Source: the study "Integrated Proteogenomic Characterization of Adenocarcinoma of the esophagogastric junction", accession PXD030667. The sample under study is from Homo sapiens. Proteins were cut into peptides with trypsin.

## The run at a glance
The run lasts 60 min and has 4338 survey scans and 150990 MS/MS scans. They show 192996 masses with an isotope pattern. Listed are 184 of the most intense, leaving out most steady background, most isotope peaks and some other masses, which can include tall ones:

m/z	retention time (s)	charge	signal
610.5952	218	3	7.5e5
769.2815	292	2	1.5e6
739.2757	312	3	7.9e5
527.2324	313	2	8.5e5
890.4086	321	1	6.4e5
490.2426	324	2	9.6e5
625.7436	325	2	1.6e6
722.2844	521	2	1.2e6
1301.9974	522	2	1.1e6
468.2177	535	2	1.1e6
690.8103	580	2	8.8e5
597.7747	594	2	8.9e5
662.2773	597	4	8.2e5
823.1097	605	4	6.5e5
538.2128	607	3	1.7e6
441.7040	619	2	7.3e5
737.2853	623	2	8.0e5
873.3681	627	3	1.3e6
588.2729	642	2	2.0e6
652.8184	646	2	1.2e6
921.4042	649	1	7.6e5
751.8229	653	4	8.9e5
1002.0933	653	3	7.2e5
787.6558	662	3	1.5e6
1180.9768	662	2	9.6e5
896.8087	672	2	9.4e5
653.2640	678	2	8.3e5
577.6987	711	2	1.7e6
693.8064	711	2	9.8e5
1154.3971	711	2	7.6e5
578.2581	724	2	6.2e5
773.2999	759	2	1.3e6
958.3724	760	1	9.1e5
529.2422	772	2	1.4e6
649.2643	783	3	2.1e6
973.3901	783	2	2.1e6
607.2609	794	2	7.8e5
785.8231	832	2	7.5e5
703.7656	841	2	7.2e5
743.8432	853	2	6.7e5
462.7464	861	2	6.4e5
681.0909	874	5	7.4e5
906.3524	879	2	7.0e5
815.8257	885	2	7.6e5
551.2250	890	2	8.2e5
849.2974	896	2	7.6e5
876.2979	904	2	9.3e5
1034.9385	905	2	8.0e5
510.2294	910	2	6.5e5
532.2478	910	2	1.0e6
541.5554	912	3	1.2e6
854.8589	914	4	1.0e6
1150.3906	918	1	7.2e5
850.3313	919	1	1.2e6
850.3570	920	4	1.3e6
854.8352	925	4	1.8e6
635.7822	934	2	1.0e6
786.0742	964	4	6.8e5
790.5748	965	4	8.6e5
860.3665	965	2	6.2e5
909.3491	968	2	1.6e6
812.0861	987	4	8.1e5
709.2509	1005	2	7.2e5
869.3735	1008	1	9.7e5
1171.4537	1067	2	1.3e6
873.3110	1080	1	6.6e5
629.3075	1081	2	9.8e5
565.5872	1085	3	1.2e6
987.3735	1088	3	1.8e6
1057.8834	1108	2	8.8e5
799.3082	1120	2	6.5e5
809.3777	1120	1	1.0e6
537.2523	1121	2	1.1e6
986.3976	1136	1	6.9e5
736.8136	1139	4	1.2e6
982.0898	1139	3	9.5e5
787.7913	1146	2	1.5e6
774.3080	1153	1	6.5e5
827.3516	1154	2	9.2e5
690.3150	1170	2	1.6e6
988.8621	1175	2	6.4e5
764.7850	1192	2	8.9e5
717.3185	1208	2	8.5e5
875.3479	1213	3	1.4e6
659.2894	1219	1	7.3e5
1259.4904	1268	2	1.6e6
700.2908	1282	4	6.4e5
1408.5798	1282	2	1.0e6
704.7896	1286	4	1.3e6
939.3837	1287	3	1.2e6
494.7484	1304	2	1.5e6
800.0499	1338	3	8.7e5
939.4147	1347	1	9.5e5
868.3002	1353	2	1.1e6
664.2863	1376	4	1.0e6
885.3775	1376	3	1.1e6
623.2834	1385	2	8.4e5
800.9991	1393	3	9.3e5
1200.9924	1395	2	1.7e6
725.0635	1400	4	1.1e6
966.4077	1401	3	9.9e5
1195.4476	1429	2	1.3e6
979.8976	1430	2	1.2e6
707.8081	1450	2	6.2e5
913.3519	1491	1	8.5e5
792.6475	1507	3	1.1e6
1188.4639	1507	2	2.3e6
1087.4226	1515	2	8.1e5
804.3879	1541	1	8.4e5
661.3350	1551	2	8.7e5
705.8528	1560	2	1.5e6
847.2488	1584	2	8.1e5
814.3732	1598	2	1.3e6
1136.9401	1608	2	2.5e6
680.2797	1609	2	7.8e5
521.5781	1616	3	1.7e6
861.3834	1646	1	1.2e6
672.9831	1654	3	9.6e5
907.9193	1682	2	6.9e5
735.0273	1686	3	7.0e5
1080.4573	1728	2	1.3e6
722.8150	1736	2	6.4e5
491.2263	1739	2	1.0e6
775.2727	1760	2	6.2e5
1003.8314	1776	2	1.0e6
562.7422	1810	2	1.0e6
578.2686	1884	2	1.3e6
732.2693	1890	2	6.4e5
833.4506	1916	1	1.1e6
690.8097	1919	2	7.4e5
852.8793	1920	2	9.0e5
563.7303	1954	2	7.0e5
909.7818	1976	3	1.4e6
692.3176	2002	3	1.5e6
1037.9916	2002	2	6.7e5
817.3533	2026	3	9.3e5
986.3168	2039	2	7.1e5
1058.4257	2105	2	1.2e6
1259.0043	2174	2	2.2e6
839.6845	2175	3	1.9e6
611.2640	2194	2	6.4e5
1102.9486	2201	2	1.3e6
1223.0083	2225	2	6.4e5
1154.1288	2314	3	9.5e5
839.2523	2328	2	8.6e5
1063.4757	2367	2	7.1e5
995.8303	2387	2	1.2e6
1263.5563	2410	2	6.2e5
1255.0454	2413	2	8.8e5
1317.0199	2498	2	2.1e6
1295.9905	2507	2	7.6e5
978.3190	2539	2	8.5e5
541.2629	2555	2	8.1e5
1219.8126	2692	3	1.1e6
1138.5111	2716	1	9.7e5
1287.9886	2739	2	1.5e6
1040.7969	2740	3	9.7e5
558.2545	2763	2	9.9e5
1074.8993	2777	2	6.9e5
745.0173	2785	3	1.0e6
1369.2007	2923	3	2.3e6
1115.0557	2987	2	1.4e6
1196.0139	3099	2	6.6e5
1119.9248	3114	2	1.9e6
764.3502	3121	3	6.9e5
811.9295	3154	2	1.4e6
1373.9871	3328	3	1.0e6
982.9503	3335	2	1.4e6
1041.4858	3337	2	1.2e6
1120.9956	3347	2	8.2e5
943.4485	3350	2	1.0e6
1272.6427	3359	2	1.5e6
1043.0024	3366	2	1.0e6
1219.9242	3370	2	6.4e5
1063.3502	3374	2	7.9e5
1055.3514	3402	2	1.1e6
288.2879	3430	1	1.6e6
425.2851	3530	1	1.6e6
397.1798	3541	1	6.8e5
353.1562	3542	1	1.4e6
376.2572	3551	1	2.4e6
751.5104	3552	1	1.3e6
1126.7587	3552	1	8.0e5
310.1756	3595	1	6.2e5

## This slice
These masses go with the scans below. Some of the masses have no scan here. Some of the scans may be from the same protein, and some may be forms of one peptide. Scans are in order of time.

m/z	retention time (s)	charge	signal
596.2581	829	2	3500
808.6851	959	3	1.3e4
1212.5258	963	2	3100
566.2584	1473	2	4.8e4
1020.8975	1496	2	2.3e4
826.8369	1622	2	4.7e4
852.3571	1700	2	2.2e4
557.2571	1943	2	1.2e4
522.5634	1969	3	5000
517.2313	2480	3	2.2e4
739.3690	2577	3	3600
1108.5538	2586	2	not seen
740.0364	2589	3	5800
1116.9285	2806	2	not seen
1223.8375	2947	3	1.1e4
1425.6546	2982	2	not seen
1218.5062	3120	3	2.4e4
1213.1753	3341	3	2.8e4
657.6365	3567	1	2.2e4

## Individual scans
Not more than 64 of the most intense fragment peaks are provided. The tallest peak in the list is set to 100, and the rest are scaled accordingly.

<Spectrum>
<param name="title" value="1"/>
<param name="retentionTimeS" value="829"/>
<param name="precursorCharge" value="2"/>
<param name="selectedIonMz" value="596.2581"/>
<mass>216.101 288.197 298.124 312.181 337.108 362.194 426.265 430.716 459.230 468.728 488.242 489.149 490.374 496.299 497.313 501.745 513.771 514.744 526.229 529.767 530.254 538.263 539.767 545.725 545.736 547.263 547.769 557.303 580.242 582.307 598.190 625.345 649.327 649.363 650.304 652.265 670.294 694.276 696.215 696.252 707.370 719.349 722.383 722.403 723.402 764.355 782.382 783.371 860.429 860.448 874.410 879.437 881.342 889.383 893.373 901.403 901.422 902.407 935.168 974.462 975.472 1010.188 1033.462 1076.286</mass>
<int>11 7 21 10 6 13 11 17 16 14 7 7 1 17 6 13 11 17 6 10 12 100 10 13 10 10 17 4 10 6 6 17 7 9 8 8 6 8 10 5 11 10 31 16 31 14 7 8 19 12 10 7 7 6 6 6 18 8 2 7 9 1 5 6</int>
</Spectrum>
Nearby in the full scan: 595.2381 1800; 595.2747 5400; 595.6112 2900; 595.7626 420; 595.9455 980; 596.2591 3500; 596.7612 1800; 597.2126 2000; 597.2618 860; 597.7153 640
Fragment annotation: y2 312.181, y4 496.299, y5 625.345, y6 722.403, y7 889.383, y9 1033.462, y10^2 545.736, b3 216.101, b7 696.215, b9-H3PO4 782.382, prec-H3PO4^2 547.263
Suggested sequence: TGGSS[+79.9663]PEALHR [0.85]; alternatively TGGS[+79.9663]SPEALHR [0.10]
Localization is not certain.
Source protein: Tyrosine-protein kinase ABL2 (ABL2, P42684)

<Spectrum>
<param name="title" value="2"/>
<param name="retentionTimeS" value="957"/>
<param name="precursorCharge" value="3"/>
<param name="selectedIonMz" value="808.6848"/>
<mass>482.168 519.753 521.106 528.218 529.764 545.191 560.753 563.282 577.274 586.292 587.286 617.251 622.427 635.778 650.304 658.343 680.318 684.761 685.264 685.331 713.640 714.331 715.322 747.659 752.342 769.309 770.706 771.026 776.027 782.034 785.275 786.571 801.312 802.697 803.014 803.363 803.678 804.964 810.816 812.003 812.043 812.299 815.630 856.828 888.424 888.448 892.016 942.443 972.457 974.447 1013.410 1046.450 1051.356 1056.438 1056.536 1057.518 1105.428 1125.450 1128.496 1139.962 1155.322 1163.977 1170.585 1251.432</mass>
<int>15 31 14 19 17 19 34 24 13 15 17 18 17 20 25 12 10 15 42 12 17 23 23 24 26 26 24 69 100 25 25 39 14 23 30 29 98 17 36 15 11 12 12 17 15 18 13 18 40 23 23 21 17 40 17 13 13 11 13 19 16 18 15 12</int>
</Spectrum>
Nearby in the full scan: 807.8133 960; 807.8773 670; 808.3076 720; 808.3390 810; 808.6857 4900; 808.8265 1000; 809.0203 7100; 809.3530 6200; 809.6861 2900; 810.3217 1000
Fragment annotation: y5 658.343, y7 888.448, y9 1056.536, y10 1170.585, y11^2 650.304, b4 482.168, b10 1125.450, b12^2 684.761, y8-NH3 942.443, y10-NH3^2 577.274, y18-H2O^2 1046.450, b12-H3PO4^2 635.778, b15-NH3^2 810.816, prec-H3PO4^3 776.027, prec-H2O^3 802.697, prec-NH3^3 803.014
Suggested sequence: VSQS[+79.9663]PSKDSEENPATEERPEK [0.70]; alternatively VS[+79.9663]QSPSKDSEENPATEERPEK [0.15]; alternatively VSQSPS[+79.9663]KDSEENPATEERPEK [0.05]
Localization is not certain.
Source protein: Syntaxin-18 (STX18, Q9P2W9)

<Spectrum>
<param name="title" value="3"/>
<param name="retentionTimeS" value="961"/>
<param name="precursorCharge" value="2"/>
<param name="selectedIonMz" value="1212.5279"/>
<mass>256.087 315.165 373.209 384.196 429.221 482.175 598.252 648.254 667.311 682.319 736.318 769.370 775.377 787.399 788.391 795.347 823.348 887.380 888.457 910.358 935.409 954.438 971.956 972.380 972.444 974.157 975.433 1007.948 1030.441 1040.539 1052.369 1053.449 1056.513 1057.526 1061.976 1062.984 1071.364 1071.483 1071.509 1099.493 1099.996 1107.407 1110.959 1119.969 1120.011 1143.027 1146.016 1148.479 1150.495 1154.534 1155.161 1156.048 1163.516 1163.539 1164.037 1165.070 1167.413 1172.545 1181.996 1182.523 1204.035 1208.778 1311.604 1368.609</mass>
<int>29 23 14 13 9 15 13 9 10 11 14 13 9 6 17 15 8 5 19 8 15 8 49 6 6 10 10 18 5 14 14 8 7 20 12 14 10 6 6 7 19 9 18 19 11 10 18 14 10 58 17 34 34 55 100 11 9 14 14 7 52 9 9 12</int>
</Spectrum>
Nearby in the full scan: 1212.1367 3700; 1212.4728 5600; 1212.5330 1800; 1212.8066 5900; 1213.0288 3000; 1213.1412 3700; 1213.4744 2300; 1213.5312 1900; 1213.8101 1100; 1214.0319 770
Fragment annotation: y3 373.209, y6 787.399, y7 888.457, y9 1056.513, y17^2 971.956, b3 315.165, y6-H2O 769.370, y19-NH3^2 1110.959, prec-H3PO4^2 1163.539, prec-NH3^2 1204.035, prec-H3PO4^2 isotope 1164.037
Suggested sequence: VSQS[+79.9663]PSKDSEENPATEERPEK [0.90]
Source protein: Syntaxin-18 (STX18, Q9P2W9)

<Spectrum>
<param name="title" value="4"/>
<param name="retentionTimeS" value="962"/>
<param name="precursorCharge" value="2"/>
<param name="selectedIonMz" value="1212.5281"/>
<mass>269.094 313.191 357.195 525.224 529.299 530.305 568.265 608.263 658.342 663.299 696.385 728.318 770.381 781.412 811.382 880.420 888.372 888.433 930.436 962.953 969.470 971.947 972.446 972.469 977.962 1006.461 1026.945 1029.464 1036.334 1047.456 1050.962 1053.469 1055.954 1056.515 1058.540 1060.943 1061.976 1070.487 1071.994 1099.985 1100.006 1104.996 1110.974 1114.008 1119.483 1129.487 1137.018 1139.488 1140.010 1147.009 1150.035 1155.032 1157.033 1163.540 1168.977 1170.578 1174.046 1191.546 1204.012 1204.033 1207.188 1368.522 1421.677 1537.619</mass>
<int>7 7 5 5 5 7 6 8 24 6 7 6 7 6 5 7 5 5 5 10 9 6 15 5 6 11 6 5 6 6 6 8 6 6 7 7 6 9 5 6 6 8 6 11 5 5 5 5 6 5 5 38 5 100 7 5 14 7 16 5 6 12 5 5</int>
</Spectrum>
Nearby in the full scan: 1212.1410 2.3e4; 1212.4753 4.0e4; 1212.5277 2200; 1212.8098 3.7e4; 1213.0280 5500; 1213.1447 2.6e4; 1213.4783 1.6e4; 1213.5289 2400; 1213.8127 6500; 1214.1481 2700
Fragment annotation: y4 529.299, y5 658.342, y7 888.433, y9 1056.515, y10 1170.578, y17^2 971.947, y19^2 1119.483, b12 1368.522, b20^2 1139.488, y6-NH3 770.381, y17-H2O^2 962.953, y18-H3PO4^2 1006.461, y19-H3PO4^2 1070.487, y19-NH3^2 1110.974, y20-H3PO4^2 1114.008, b6-H3PO4 568.265, b8-H3PO4 811.382, prec-H3PO4^2 1163.540, prec-NH3^2 1204.012
Suggested sequence: VSQS[+79.9663]PSKDSEENPATEERPEK [0.70]; alternatively VSQSPS[+79.9663]KDSEENPATEERPEK [0.15]; alternatively VSQSPSKDS[+79.9663]EENPATEERPEK [0.10]
Localization is not certain.
Source protein: Syntaxin-18 (STX18, Q9P2W9)

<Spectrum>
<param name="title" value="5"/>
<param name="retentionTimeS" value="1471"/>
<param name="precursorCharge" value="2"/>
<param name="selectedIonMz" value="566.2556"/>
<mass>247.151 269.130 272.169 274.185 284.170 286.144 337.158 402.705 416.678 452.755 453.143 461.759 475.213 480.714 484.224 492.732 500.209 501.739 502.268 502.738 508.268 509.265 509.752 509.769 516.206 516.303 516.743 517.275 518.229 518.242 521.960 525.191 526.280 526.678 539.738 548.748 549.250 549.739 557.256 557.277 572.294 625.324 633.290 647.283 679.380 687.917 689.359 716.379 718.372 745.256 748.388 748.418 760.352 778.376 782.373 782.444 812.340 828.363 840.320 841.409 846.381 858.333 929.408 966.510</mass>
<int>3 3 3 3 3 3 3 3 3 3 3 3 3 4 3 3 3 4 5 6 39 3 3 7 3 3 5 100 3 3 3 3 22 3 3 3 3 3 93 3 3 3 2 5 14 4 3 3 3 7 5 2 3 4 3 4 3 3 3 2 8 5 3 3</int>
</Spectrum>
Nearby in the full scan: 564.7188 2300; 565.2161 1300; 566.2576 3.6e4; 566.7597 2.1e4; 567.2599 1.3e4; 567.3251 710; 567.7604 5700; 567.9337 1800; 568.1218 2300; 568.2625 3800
Fragment annotation: y2 274.185, y4 516.303, y5 679.380, y6 846.381, y7^2 501.739, b2 286.144, b3 453.143, b5 745.256, b6 858.333, y6-H3PO4 748.388, y6-H2O 828.363, y7-H3PO4^2 452.755, y7-H2O^2 492.732, b4-H3PO4 518.242, b5-H3PO4 647.283, b6-H3PO4 760.352, b6-H2O 840.320, prec-H3PO4^2 517.275, prec-H2O^2 557.256
Suggested sequence: ERS[+79.9663]YELVR [0.99]
Source protein: Lysine-specific demethylase 5B (KDM5B, Q9UGL1)

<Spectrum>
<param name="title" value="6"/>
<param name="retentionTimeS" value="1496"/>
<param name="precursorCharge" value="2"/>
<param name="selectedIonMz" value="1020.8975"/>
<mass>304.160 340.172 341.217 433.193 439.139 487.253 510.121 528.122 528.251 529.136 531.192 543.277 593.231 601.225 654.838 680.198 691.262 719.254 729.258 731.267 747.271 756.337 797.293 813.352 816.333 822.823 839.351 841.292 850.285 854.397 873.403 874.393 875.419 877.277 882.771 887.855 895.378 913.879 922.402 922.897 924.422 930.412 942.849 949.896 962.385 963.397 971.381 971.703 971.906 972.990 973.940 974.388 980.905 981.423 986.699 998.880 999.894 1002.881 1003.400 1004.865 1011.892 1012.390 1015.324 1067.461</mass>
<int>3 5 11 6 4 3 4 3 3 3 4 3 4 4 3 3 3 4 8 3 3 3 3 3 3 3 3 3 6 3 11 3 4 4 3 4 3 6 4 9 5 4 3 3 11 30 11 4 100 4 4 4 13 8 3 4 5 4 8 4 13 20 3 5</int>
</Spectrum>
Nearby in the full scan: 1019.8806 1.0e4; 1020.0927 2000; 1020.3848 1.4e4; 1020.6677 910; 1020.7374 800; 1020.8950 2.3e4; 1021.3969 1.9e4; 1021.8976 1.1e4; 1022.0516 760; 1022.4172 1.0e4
Fragment annotation: y2 304.160, y4 593.231, y15^2 942.849, b3-H3PO4 340.172, b5-H3PO4 528.251, b7-NH3 797.293, prec-H3PO4^2 971.906, prec-H2O^2 1011.892, prec-NH3^2 1012.390
Suggested sequence: RNS[+79.9663]TSSTNQNMFC[+57.0215]EER [0.55]; alternatively RNSTS[+79.9663]STNQNMFC[+57.0215]EER [0.15]; alternatively RNSTSS[+79.9663]TNQNMFC[+57.0215]EER [0.10]; alternatively RNSTSST[+79.9663]NQNMFC[+57.0215]EER [0.05]
Localization is not certain.
Source protein: GATOR1 complex protein DEPDC5 (DEPDC5, O75140)

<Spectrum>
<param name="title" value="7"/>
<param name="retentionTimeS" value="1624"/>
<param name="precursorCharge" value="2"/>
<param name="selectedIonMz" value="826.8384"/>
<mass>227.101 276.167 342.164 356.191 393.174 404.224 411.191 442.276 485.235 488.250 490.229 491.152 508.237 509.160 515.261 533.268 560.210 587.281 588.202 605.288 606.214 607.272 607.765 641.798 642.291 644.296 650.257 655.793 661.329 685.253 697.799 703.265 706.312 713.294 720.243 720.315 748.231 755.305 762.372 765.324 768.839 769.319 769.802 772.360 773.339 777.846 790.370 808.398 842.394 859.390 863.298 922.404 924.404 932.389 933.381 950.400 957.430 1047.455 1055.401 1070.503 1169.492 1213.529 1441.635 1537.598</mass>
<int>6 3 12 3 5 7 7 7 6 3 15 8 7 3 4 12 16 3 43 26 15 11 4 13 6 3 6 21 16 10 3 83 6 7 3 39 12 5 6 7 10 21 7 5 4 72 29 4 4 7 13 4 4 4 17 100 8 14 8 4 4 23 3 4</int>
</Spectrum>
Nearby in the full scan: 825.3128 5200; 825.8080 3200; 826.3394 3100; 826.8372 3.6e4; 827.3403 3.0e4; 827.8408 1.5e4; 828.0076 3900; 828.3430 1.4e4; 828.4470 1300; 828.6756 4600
Fragment annotation: y4 442.276, y9 1055.401, y12^2 713.294, b3 356.191, b4 485.235, y6-H2O 720.315, y8-H3PO4 842.394, y9-H3PO4 957.430, y10-H3PO4 1070.503
Suggested sequence: VQQEIDSDES[+79.9663]PVAR [0.70]; alternatively VQQEIDS[+79.9663]DESPVAR [0.20]
Localization is not certain.
Source protein: Actin remodeling regulator NHS (NHS, Q6T4R5)

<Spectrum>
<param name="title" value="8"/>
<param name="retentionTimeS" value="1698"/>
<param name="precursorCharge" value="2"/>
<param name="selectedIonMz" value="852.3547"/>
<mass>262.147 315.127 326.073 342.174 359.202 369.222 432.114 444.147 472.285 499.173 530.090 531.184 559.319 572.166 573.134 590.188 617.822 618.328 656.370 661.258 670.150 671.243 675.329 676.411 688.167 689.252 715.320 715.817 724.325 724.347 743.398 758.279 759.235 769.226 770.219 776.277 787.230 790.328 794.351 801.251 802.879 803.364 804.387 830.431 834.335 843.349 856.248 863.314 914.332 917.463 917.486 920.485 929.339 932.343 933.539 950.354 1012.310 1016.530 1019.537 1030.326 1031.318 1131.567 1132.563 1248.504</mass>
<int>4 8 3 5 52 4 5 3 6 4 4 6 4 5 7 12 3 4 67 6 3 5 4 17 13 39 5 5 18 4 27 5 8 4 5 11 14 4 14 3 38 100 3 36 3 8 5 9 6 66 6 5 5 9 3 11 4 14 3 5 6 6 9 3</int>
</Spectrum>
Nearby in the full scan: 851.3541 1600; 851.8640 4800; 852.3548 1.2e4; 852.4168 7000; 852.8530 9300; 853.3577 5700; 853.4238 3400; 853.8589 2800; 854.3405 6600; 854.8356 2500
Fragment annotation: y2 262.147, y3 359.202, y4 472.285, y5 559.319, y6 656.370, y7 743.398, y8 830.431, y9 917.463, y10 1016.530, y11 1131.567, b3 326.073, b5 573.134, b6 688.167, b7 787.230, y3-NH3 342.174, y14-H3PO4^2 724.325, b4-H3PO4 315.127, b6-H3PO4 590.188, b6-H2O 670.150, b7-H3PO4 689.252, b7-H2O 769.226, b8-H3PO4 776.277, b8-H2O 856.248, b9-H3PO4 863.314, b10-H3PO4 950.354, a7 759.235, prec-H3PO4^2 803.364, prec-H2O^2 843.349, int. S[+79.9663]SC[+57.0215]D 530.090
Suggested sequence: SAS[+79.9663]SC[+57.0215]DVSSSPSLPSR [0.55]; alternatively SASS[+79.9663]C[+57.0215]DVSSSPSLPSR [0.40]; alternatively S[+79.9663]ASSC[+57.0215]DVSSSPSLPSR [0.05]
Localization is not certain.
Source protein: GATOR1 complex protein DEPDC5 (DEPDC5, O75140)

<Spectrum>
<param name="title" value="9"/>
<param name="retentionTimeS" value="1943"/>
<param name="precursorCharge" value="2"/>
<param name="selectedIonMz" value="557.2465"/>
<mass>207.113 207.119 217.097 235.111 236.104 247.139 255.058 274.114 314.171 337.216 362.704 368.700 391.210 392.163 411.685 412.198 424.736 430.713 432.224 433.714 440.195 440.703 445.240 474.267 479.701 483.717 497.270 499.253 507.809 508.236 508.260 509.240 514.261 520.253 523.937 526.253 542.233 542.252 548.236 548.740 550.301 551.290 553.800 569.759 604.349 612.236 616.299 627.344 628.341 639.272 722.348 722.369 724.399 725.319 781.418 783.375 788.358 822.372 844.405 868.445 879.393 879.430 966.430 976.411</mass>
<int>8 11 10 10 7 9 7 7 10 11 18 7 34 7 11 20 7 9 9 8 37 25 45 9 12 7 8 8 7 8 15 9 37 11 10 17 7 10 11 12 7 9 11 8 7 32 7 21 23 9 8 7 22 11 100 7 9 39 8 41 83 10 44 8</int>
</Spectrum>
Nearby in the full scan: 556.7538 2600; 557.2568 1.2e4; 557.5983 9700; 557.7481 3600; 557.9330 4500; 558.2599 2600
Fragment annotation: y5 445.240, y6 612.236, y7 725.319, y8 822.372, y8^2 411.685, y9 879.393, y9^2 440.195, y10 966.430, y10^2 483.717, b2 235.111, y6-H3PO4 514.261, y7-H3PO4 627.344, y7-H3PO4^2 314.171, y8-H3PO4 724.399, y8-H3PO4^2 362.704, y9-H3PO4 781.418, y9-H3PO4^2 391.210, y10-H3PO4 868.445, b2-H2O 217.097, b3-H2O 274.114, a2 207.113, prec-H3PO4^2 508.260, prec-NH3^2 548.740
Suggested sequence: FSGPLS[+79.9663]PGGSK [0.99]
Source protein: Actin remodeling regulator NHS (NHS, Q6T4R5)

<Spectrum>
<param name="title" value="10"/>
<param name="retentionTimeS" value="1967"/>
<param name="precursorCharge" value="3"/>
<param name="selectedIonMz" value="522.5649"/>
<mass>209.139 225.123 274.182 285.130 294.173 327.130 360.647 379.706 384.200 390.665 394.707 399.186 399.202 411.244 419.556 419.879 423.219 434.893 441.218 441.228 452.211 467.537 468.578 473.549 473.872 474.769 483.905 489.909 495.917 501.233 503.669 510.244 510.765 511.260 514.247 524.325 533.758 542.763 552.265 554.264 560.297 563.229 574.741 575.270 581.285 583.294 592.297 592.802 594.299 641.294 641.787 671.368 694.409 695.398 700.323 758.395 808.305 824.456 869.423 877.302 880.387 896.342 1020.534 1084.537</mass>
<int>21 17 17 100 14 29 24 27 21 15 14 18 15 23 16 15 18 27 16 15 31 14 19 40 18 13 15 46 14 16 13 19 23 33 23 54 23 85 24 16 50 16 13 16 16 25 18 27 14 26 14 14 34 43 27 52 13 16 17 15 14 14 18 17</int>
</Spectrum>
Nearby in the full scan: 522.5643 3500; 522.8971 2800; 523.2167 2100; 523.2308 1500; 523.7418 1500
Fragment annotation: y2 274.182, y3 411.244, y4 524.325, y5 671.368, y6 758.395, y6^2 379.706, y11^2 641.294, b2 285.130, b3 384.200, b4 441.228, b7 808.305, y7-H2O 869.423, y9-H3PO4^2 514.247, y10-H3PO4 1084.537, y10-H3PO4^2 542.763, y11-H3PO4^2 592.297, b4-H2O 423.219, b5-H3PO4 510.244, b6-H3PO4 581.285, b8-H3PO4^2 399.186, prec-H3PO4^3 489.909, prec-CH4SO^3 501.233
Suggested sequence: FHVGS[+79.9663]AESM[+15.9949]LHVR [0.99]
Source protein: GATOR1 complex protein DEPDC5 (DEPDC5, O75140)

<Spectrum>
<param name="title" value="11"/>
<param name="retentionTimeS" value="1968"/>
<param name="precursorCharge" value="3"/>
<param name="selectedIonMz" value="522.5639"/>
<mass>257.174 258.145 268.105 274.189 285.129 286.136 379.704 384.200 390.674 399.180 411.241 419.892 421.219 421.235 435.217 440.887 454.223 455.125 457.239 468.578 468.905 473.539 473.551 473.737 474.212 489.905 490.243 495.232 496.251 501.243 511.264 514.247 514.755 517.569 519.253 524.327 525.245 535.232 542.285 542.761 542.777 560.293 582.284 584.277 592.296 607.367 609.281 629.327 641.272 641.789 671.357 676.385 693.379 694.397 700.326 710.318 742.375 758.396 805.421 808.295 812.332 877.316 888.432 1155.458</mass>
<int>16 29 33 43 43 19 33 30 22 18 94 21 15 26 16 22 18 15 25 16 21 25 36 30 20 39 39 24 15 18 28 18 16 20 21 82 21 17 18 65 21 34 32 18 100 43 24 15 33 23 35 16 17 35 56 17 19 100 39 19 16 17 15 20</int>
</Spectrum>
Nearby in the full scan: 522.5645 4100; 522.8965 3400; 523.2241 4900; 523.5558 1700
The same precursor as scan 10 and at about the same time. Recurring here: scan 10's b3, b7, y2, y3, y4, y5, y6 and y6^2.
Fragment annotation: y2 274.189, y3 411.241, y4 524.327, y5 671.357, y6 758.396, y6^2 379.704, y11^2 641.272, y12^3 473.539, b2 285.129, b3 384.200, b7 808.295, b10 1155.458, y5-CH4SO 607.367, y6-CH4SO 694.397, y7-H2O^2 435.217, y9-H3PO4^2 514.247, y10-H3PO4^2 542.761, y11-H3PO4^2 592.296, y11-CH4SO^2 609.281, b7-H3PO4 710.318, b8-H2O 877.316, b8-H3PO4^2 399.180, prec-H3PO4^3 489.905, prec-H3PO4^3 isotope 490.243
Suggested sequence: FHVGS[+79.9663]AESM[+15.9949]LHVR [0.98]
Source protein: GATOR1 complex protein DEPDC5 (DEPDC5, O75140)

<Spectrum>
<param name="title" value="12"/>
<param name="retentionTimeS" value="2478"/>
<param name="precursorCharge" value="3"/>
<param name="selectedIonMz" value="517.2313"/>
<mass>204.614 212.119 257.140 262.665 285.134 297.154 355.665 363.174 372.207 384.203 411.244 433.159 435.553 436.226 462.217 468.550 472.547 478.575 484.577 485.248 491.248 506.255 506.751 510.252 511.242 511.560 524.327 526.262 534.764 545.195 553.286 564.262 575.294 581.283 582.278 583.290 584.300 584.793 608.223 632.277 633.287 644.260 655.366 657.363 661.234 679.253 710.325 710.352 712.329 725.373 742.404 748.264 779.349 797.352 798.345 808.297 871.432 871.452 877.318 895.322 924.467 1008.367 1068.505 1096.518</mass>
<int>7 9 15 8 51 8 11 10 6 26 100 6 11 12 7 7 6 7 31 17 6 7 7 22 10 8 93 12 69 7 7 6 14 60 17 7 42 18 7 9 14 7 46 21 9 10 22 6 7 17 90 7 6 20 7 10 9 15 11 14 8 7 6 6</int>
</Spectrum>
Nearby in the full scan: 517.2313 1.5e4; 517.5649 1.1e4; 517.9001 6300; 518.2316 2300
Against scan 11, the neutral mass is about 16.00 Da lighter. Recurring here: that scan's b2, b3, b7, y3 and y4. Moved by the same mass, divided by the ion's charge: scan 11's y5 to 655.366, y6 to 742.404, y11^2 to 633.287.
Fragment annotation: y3 411.244, y4 524.327, y4^2 262.665, y5 655.366, y6 742.404, y7 871.452, y7^2 436.226, y11^2 633.287, b2 285.134, b3 384.203, b5 608.223, b6 679.253, b7 808.297, b8 895.322, y6-NH3 725.373, y8-H2O 924.467, y9-H3PO4^2 506.255, y10-H3PO4 1068.505, y10-H3PO4^2 534.764, y11-H3PO4^2 584.300, b5-H3PO4 510.252, b6-H3PO4 581.283, b7-H3PO4 710.325, b7-H3PO4^2 355.665, b8-H3PO4 797.352, b8-H2O 877.318, b9-H2O 1008.367, a2 257.140, prec-H3PO4^3 484.577, prec-H2O^3 511.242, prec-NH3^3 511.560
Suggested sequence: FHVGS[+79.9663]AESMLHVR [0.99]
Source protein: GATOR1 complex protein DEPDC5 (DEPDC5, O75140)

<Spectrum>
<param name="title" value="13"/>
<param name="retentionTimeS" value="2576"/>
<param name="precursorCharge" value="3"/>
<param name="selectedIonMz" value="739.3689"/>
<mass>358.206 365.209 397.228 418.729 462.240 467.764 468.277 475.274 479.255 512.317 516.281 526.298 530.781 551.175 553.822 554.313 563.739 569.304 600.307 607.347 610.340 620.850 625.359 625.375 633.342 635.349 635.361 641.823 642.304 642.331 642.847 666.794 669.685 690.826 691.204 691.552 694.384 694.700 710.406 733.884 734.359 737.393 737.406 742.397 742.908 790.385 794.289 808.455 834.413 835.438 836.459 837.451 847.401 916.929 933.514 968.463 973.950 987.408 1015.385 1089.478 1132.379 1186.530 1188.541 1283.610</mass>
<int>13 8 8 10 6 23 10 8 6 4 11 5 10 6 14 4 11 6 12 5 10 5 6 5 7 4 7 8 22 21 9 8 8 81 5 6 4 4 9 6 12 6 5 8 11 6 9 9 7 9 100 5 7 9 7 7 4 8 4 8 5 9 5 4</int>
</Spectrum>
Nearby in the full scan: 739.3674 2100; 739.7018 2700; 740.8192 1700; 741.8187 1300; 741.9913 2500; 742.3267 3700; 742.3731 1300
Fragment annotation: y5 635.349, y9 1089.478, y10 1186.530, y11 1283.610, y11^2 642.304, y12^2 690.826, b3 358.206, b5 569.304, b7 737.393, b8 836.459, b8^2 418.729, b9 933.514, b12^2 620.850, b15-H3PO4^2 742.397
Suggested sequence: TQKPNPAVPPPLSSS[+79.9663]PLYSR [0.60]; alternatively TQKPNPAVPPPLSS[+79.9663]SPLYSR [0.20]; alternatively TQKPNPAVPPPLS[+79.9663]SSPLYSR [0.10]
Localization is not certain.
Source protein: GATOR1 complex protein DEPDC5 (DEPDC5, O75140)

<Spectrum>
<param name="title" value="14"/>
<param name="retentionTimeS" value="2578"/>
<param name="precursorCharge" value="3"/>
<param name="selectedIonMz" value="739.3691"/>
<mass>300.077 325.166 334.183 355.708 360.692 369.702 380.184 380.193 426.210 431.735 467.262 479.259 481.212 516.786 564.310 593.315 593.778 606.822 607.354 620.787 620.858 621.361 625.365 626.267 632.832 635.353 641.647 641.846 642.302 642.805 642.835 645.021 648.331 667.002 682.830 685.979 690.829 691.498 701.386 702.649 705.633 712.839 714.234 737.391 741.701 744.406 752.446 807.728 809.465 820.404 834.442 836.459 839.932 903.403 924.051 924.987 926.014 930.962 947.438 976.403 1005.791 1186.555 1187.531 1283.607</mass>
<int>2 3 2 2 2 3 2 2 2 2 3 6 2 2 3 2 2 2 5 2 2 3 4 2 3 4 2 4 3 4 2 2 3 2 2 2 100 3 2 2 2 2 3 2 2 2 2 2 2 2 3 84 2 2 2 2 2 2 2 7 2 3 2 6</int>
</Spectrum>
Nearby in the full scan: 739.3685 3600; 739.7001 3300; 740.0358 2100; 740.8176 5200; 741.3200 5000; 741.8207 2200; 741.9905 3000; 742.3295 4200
Fragment annotation: y5 635.353, y8 976.403, y10 1186.555, y10^2 593.778, y11 1283.607, y11^2 642.302, y12^2 690.829, b7 737.391, b8 836.459, b9^2 467.262, b11^2 564.310, b12^2 620.858, y11-H3PO4^2 593.315, y12-H3PO4^2 641.846, b6-NH3^2 325.166, b7-NH3^2 360.692, int. PNPA 380.193, int. PNPAV 479.259, b12^2 isotope 621.361, y11^2 isotope 642.805
Suggested sequence: TQKPNPAVPPPLSSS[+79.9663]PLYSR [0.70]; alternatively TQKPNPAVPPPLSS[+79.9663]SPLYSR [0.10]; alternatively TQKPNPAVPPPLS[+79.9663]SSPLYSR [0.05]
Localization is not certain.
Source protein: GATOR1 complex protein DEPDC5 (DEPDC5, O75140)

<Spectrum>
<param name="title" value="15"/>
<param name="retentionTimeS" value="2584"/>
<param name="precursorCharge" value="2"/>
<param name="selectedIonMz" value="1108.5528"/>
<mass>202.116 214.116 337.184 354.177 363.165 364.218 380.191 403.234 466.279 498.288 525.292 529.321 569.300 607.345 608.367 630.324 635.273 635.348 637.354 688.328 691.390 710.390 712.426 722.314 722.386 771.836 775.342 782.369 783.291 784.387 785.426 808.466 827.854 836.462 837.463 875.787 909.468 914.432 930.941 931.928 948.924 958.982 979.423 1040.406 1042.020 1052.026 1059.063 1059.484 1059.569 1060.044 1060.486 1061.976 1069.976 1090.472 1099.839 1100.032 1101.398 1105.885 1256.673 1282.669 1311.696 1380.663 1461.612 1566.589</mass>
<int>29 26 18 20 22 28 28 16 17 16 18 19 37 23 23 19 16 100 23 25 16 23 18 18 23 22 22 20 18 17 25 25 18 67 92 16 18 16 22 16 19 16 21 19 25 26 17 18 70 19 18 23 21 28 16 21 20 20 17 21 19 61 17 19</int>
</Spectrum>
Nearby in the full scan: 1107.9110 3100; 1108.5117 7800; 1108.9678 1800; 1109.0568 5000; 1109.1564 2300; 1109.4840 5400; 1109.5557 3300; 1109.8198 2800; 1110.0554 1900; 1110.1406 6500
Fragment annotation: y5 635.348, y6 722.386, y12 1380.663, b5 569.300, b8 836.462, y12-H3PO4 1282.669, y13-H3PO4^2 691.390, b15-H2O^2 782.369, a2 202.116, a8 808.466, prec-H3PO4^2 1059.569, prec-NH3^2 1100.032, int. PNPA 380.191
Suggested sequence: TQKPNPAVPPPLSS[+79.9663]SPLYSR [0.40]; alternatively TQKPNPAVPPPLS[+79.9663]SSPLYSR [0.25]; alternatively TQKPNPAVPPPLSSS[+79.9663]PLYSR [0.25]
Localization is not certain.
Source protein: GATOR1 complex protein DEPDC5 (DEPDC5, O75140)

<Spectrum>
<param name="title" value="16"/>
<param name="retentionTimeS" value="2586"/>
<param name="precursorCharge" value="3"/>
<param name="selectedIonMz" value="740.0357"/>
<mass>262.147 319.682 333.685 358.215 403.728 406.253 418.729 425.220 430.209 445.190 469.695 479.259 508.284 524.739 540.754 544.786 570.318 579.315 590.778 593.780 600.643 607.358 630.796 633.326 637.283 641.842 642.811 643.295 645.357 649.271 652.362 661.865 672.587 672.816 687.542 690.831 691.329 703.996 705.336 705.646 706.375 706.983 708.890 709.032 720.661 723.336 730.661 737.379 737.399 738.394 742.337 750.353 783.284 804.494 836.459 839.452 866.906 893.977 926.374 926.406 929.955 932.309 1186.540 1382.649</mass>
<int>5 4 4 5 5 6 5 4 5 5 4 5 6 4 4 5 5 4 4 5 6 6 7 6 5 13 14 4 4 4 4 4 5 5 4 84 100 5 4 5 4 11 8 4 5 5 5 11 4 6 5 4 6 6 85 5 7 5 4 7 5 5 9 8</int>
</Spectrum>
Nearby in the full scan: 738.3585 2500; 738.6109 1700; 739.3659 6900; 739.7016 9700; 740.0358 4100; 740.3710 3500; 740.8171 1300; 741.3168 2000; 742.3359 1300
Fragment annotation: y2 262.147, y3 425.220, y7^2 445.190, y10 1186.540, y10^2 593.780, y12^2 690.831, y17^2 929.955, b3 358.215, b6^2 333.685, b7 737.399, b8 836.459, b8^2 418.729, y10-H3PO4^2 544.786, y12-H3PO4^2 641.842, int. PNPAV 479.259, int. PPPLSS 579.315, y12^2 isotope 691.329
Suggested sequence: TQKPNPAVPPPLSSS[+79.9663]PLYSR selected as M+2 [0.55]; alternatively TQKPNPAVPPPLSS[+79.9663]SPLYSR selected as M+2 [0.15]; alternatively TQKPNPAVPPPLS[+79.9663]SSPLYSR selected as M+2 [0.05]
Localization is not certain.
Source protein: GATOR1 complex protein DEPDC5 (DEPDC5, O75140), if the peptide is right

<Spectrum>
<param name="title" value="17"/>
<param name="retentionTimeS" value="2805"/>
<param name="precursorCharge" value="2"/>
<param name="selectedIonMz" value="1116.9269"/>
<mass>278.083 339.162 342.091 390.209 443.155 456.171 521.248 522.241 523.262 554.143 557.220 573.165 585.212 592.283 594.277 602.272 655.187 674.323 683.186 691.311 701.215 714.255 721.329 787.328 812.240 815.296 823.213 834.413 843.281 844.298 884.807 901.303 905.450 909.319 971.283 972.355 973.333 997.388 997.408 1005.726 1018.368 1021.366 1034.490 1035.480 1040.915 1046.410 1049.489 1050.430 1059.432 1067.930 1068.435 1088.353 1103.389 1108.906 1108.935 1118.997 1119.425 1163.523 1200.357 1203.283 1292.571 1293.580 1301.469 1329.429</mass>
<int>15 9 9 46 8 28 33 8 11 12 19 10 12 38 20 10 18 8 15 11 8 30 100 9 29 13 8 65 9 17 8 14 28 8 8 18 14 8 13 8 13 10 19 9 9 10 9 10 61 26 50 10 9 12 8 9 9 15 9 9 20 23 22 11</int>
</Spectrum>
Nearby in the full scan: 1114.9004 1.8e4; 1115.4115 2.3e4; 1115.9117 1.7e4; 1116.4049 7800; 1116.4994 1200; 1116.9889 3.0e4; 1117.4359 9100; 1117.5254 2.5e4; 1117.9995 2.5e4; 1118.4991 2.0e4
Fragment annotation: y3 390.209, y4 521.248, y5 592.283, y6 721.329, y7 834.413, y8 905.450, y9 1034.490, y10 1163.523, y11 1292.571, b5 554.143, b6 683.186, b7 812.240, b5-H3PO4 456.171, b6-H3PO4 585.212, b7-H3PO4 714.255, b9-H3PO4 972.355, b12-H3PO4 1301.469, prec-H3PO4^2 1067.930, prec-H3PO4^2 isotope 1068.435, y11 isotope 1293.580
Suggested sequence: AAS[+79.9663]EDEEEEEEALEAMQSR [0.99]
Source protein: Charged multivesicular body protein 3 (CHMP3, Q9Y3E7)

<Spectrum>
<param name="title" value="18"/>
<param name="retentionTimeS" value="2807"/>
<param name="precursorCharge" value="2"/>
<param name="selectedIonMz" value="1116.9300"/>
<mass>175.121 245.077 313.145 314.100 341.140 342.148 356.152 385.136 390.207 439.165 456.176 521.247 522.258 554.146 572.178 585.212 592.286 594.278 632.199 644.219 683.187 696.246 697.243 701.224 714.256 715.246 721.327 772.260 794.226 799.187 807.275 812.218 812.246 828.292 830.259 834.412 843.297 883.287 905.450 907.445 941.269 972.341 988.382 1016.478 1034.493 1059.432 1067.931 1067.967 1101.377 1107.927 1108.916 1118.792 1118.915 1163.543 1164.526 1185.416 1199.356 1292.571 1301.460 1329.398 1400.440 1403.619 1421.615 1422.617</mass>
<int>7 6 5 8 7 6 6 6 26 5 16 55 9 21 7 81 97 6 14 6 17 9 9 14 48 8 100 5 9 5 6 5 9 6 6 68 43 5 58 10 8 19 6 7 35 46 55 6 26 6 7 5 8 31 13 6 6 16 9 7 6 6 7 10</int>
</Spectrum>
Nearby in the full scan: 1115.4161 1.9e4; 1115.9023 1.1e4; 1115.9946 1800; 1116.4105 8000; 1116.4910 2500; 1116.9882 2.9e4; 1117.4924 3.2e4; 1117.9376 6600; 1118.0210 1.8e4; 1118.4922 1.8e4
The same precursor as scan 17 and at about the same time. The peaks in common include scan 17's y4, y5, y6, y7, y8, y9, y10 and y11.
Fragment annotation: y1 175.121, y3 390.207, y4 521.247, y5 592.286, y6 721.327, y7 834.412, y8 905.450, y9 1034.493, y10 1163.543, y11 1292.571, y12 1421.615, b5 554.146, b6 683.187, b7 812.246, b8 941.269, b10 1199.356, y9-H2O 1016.478, y12-H2O 1403.619, b4-H3PO4 341.140, b5-H3PO4 456.176, b6-H3PO4 585.212, b7-H3PO4 714.256, b7-H2O 794.226, b8-H3PO4 843.297, b9-H3PO4 972.341, b10-H3PO4 1101.377, b12-H3PO4 1301.460, prec-H3PO4^2 1067.931, prec-H2O^2 1107.927, int. ED 245.077, y12 isotope 1422.617
Suggested sequence: AAS[+79.9663]EDEEEEEEALEAMQSR [0.99]
Source protein: Charged multivesicular body protein 3 (CHMP3, Q9Y3E7)

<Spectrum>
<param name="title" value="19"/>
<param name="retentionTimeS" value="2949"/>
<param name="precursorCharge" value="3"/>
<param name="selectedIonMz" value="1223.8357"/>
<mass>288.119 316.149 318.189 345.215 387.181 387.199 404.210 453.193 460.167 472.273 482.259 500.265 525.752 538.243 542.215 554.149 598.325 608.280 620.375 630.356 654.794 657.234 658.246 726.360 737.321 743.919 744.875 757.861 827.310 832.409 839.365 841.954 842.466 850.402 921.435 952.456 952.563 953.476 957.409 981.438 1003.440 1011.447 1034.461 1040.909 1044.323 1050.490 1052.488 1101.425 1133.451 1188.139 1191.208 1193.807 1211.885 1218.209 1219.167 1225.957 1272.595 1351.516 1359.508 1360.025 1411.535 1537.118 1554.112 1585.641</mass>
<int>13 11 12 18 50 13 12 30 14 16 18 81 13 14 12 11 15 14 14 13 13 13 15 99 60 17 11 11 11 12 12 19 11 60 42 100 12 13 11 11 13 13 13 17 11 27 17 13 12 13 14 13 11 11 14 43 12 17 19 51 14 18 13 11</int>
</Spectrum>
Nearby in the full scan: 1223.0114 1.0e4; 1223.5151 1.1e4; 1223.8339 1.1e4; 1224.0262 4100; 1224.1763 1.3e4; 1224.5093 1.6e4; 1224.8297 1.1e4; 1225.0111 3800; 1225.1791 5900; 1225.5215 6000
Fragment annotation: y5 608.280, y6 737.321, y7 850.402, y8 921.435, y9 1050.490, y9^2 525.752, y11^2 654.794, y24^2 1359.508, y27^2 1537.118, y28^2 1585.641, b3 316.149, b4 387.181, b5 500.265, b7 726.360, b9 952.456, y7-H2O 832.409, y14-H2O^2 839.365, b5-H2O 482.259, a5 472.273, int. TDA 288.119, int. PEPE 453.193
Suggested sequence: VTDALPEPEPPGAM[+15.9949]AAS[+79.9663]EDEEEEEEALEAM[+15.9949]QSR [0.90]
Source protein: Charged multivesicular body protein 3 (CHMP3, Q9Y3E7)

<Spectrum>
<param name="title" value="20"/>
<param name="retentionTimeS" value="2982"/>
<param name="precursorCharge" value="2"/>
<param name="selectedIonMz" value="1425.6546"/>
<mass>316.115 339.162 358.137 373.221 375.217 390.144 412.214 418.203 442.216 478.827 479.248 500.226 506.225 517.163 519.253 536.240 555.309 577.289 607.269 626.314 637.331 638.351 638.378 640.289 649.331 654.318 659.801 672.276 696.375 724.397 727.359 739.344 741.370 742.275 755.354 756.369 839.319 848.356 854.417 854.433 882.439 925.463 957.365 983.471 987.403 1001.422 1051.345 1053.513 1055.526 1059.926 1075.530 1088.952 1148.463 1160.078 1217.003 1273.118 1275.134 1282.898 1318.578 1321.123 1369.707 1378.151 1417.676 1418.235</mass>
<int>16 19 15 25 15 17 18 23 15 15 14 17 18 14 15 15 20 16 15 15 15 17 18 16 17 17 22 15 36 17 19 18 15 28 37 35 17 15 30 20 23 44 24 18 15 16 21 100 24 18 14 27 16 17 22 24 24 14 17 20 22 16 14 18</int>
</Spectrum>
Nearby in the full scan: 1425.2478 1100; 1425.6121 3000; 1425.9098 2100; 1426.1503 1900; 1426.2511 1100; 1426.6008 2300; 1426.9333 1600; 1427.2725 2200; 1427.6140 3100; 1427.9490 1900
Fragment annotation: y3 373.221, y6 742.275, y8 957.365, b7 626.314, b8 755.354, b9 854.433, b10 925.463, b11 1053.513, a8 727.359
Suggested sequence: APSAGLEEVAQPESVDVITSQSDS[+79.9663]PTR [0.80]; alternatively APSAGLEEVAQPESVDVITSQS[+79.9663]DSPTR [0.10]
Localization is not certain.
Source protein: Actin remodeling regulator NHS (NHS, Q6T4R5)

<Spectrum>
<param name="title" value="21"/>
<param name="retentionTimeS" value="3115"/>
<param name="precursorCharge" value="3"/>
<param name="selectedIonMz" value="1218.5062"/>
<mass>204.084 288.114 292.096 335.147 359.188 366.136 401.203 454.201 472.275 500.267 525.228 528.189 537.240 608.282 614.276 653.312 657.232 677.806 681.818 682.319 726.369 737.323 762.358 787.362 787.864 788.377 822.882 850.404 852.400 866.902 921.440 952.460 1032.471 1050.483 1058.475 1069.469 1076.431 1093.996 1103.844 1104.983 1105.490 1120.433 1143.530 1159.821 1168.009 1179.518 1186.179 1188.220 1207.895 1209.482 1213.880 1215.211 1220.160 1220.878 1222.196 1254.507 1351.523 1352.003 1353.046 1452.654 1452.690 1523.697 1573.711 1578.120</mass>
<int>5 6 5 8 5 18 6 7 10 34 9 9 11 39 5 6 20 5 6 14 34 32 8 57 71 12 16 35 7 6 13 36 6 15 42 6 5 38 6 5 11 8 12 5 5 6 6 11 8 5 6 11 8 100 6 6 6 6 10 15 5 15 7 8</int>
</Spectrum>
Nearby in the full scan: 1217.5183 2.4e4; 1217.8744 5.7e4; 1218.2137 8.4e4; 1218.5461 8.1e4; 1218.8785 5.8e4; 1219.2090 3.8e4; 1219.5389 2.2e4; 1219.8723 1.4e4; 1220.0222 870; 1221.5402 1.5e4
Compared with scan 19, this peptide measures about 15.99 Da lighter. Shared peaks include that scan's b5, b7, b9, y5, y6, y7, y8 and y9. Shifted by that mass, divided by the ion's charge: that scan's y24^2 to 1351.523.
Fragment annotation: y4 537.240, y5 608.282, y6 737.323, y7 850.404, y8 921.440, y9 1050.483, y10 1179.518, y24^2 1351.523, b5 500.267, b7 726.369, b9 952.460, y9-H2O 1032.471, a5 472.275, int. TDAL 401.203
Suggested sequence: VTDALPEPEPPGAMAAS[+79.9663]EDEEEEEEALEAM[+15.9949]QSR [0.90]
Source protein: Charged multivesicular body protein 3 (CHMP3, Q9Y3E7)

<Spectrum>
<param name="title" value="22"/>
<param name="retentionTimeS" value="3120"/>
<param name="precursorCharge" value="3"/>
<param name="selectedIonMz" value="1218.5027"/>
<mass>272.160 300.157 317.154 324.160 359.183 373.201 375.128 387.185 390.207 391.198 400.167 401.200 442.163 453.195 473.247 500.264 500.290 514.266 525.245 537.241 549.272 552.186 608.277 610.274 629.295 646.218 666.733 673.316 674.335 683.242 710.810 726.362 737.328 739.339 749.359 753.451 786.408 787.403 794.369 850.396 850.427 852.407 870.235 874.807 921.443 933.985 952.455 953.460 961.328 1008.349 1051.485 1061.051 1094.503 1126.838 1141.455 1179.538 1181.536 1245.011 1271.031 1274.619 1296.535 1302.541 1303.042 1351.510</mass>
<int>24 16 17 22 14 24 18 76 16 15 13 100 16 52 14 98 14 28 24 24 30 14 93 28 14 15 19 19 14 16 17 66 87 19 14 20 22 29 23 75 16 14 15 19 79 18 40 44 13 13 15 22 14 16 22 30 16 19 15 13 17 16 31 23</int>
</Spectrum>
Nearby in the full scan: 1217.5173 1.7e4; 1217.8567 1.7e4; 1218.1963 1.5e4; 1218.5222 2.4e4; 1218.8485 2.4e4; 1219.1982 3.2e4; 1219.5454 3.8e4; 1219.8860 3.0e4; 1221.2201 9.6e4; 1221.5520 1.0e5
The same precursor as scan 21 and at about the same time. The peaks in common include scan 21's b5, b7, b9, y4, y5, y7, y8 and y24^2.
Fragment annotation: y3 390.207, y4 537.241, y5 608.277, y7 850.396, y8 921.443, y24^2 1351.510, b4 387.185, b5 500.264, b7 726.362, b9 952.455, b13 1274.619, y7-CH4SO 786.408, y20-H3PO4^2 1141.455, y24-H3PO4^2 1302.541, int. TDAL 401.200, int. PEPE 453.195, int. PPGAMA 525.245, b9 isotope 953.460, y24-H3PO4^2 isotope 1303.042
Suggested sequence: VTDALPEPEPPGAMAAS[+79.9663]EDEEEEEEALEAM[+15.9949]QSR [0.90]
Source protein: Charged multivesicular body protein 3 (CHMP3, Q9Y3E7)

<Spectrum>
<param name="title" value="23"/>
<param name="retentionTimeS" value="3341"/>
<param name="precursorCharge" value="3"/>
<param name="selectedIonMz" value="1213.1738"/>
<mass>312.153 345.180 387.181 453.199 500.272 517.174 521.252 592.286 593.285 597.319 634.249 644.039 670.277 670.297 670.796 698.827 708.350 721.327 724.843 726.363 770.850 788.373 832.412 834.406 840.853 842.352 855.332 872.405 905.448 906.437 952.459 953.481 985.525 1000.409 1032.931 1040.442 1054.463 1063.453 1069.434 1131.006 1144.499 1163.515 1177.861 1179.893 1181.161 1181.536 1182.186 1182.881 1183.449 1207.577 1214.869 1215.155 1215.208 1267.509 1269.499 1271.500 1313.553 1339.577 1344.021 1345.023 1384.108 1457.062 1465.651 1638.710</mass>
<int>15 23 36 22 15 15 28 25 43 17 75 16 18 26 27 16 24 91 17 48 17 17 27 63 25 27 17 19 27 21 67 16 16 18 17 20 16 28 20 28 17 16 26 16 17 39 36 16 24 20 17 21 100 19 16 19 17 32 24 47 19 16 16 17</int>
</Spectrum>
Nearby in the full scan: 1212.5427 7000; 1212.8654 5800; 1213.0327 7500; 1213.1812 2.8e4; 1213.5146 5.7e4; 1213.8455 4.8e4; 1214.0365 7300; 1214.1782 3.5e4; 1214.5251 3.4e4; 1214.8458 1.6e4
Against scan 22, this peptide measures about 15.99 Da lighter. The peaks in common include scan 22's b4, b5, b7 and b9. Shifted by that mass: scan 22's y4 to 521.252, y5 to 592.286, y7 to 834.406, y8 to 905.448.
Fragment annotation: y4 521.252, y5 592.286, y6 721.327, y7 834.406, y8 905.448, y10 1163.515, b4 387.181, b5 500.272, b6 597.319, b7 726.363, b9 952.459, b7-H2O 708.350, int. PEPE 453.199, int. EEEE 517.174
Suggested sequence: VTDALPEPEPPGAMAAS[+79.9663]EDEEEEEEALEAMQSR [0.90]
Source protein: Charged multivesicular body protein 3 (CHMP3, Q9Y3E7)

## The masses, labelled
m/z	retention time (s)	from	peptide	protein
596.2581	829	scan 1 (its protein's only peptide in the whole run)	TGGSS[+79.9663]PEALHR (site uncertain)	ABL2 (rests on one peptide)
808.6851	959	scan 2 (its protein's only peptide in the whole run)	VSQS[+79.9663]PSKDSEENPATEERPEK (site uncertain)	STX18 (rests on one peptide)
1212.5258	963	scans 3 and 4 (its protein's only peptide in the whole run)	VSQS[+79.9663]PSKDSEENPATEERPEK	STX18 (rests on one peptide)
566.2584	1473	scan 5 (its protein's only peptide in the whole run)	ERS[+79.9663]YELVR	KDM5B (rests on one peptide)
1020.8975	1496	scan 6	RNS[+79.9663]TSSTNQNMFC[+57.0215]EER (site uncertain)	DEPDC5
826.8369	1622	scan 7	VQQEIDSDES[+79.9663]PVAR (site uncertain)	NHS
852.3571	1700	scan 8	SAS[+79.9663]SC[+57.0215]DVSSSPSLPSR (site uncertain)	DEPDC5
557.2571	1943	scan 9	FSGPLS[+79.9663]PGGSK	NHS
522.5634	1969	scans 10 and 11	FHVGS[+79.9663]AESM[+15.9949]LHVR	DEPDC5
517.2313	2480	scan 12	FHVGS[+79.9663]AESMLHVR	DEPDC5
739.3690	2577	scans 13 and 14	TQKPNPAVPPPLSSS[+79.9663]PLYSR (site uncertain)	DEPDC5
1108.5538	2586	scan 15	TQKPNPAVPPPLSS[+79.9663]SPLYSR (site uncertain)	DEPDC5
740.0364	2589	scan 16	TQKPNPAVPPPLSSS[+79.9663]PLYSR selected as M+2 (uncertain)	DEPDC5, if the peptide is right
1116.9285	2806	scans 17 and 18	AAS[+79.9663]EDEEEEEEALEAMQSR	CHMP3
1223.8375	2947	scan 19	VTDALPEPEPPGAM[+15.9949]AAS[+79.9663]EDEEEEEEALEAM[+15.9949]QSR	CHMP3
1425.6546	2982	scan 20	APSAGLEEVAQPESVDVITSQSDS[+79.9663]PTR (site uncertain)	NHS
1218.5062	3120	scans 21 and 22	VTDALPEPEPPGAMAAS[+79.9663]EDEEEEEEALEAM[+15.9949]QSR	CHMP3
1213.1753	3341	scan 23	VTDALPEPEPPGAMAAS[+79.9663]EDEEEEEEALEAMQSR	CHMP3
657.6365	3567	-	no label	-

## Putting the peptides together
- Scans 6, 8, 10, 11, 12, 13, 14 and 15: 4 peptides of GATOR1 complex protein DEPDC5 (DEPDC5, O75140). These scans cover residues 494-509, 575-587, 819-838 and 1528-1543 of its 1603 residues. Scan 16 may belong here too.
- Scans 7, 9 and 20: 3 peptides of Actin remodeling regulator NHS (NHS, Q6T4R5). These scans cover residues 409-422, 1041-1051 and 1306-1332 of its 1651 residues.
- Scans 17, 18, 19, 21, 22 and 23: 2 peptides of Charged multivesicular body protein 3 (CHMP3, Q9Y3E7). These scans cover residues 184-216 of its 222 residues.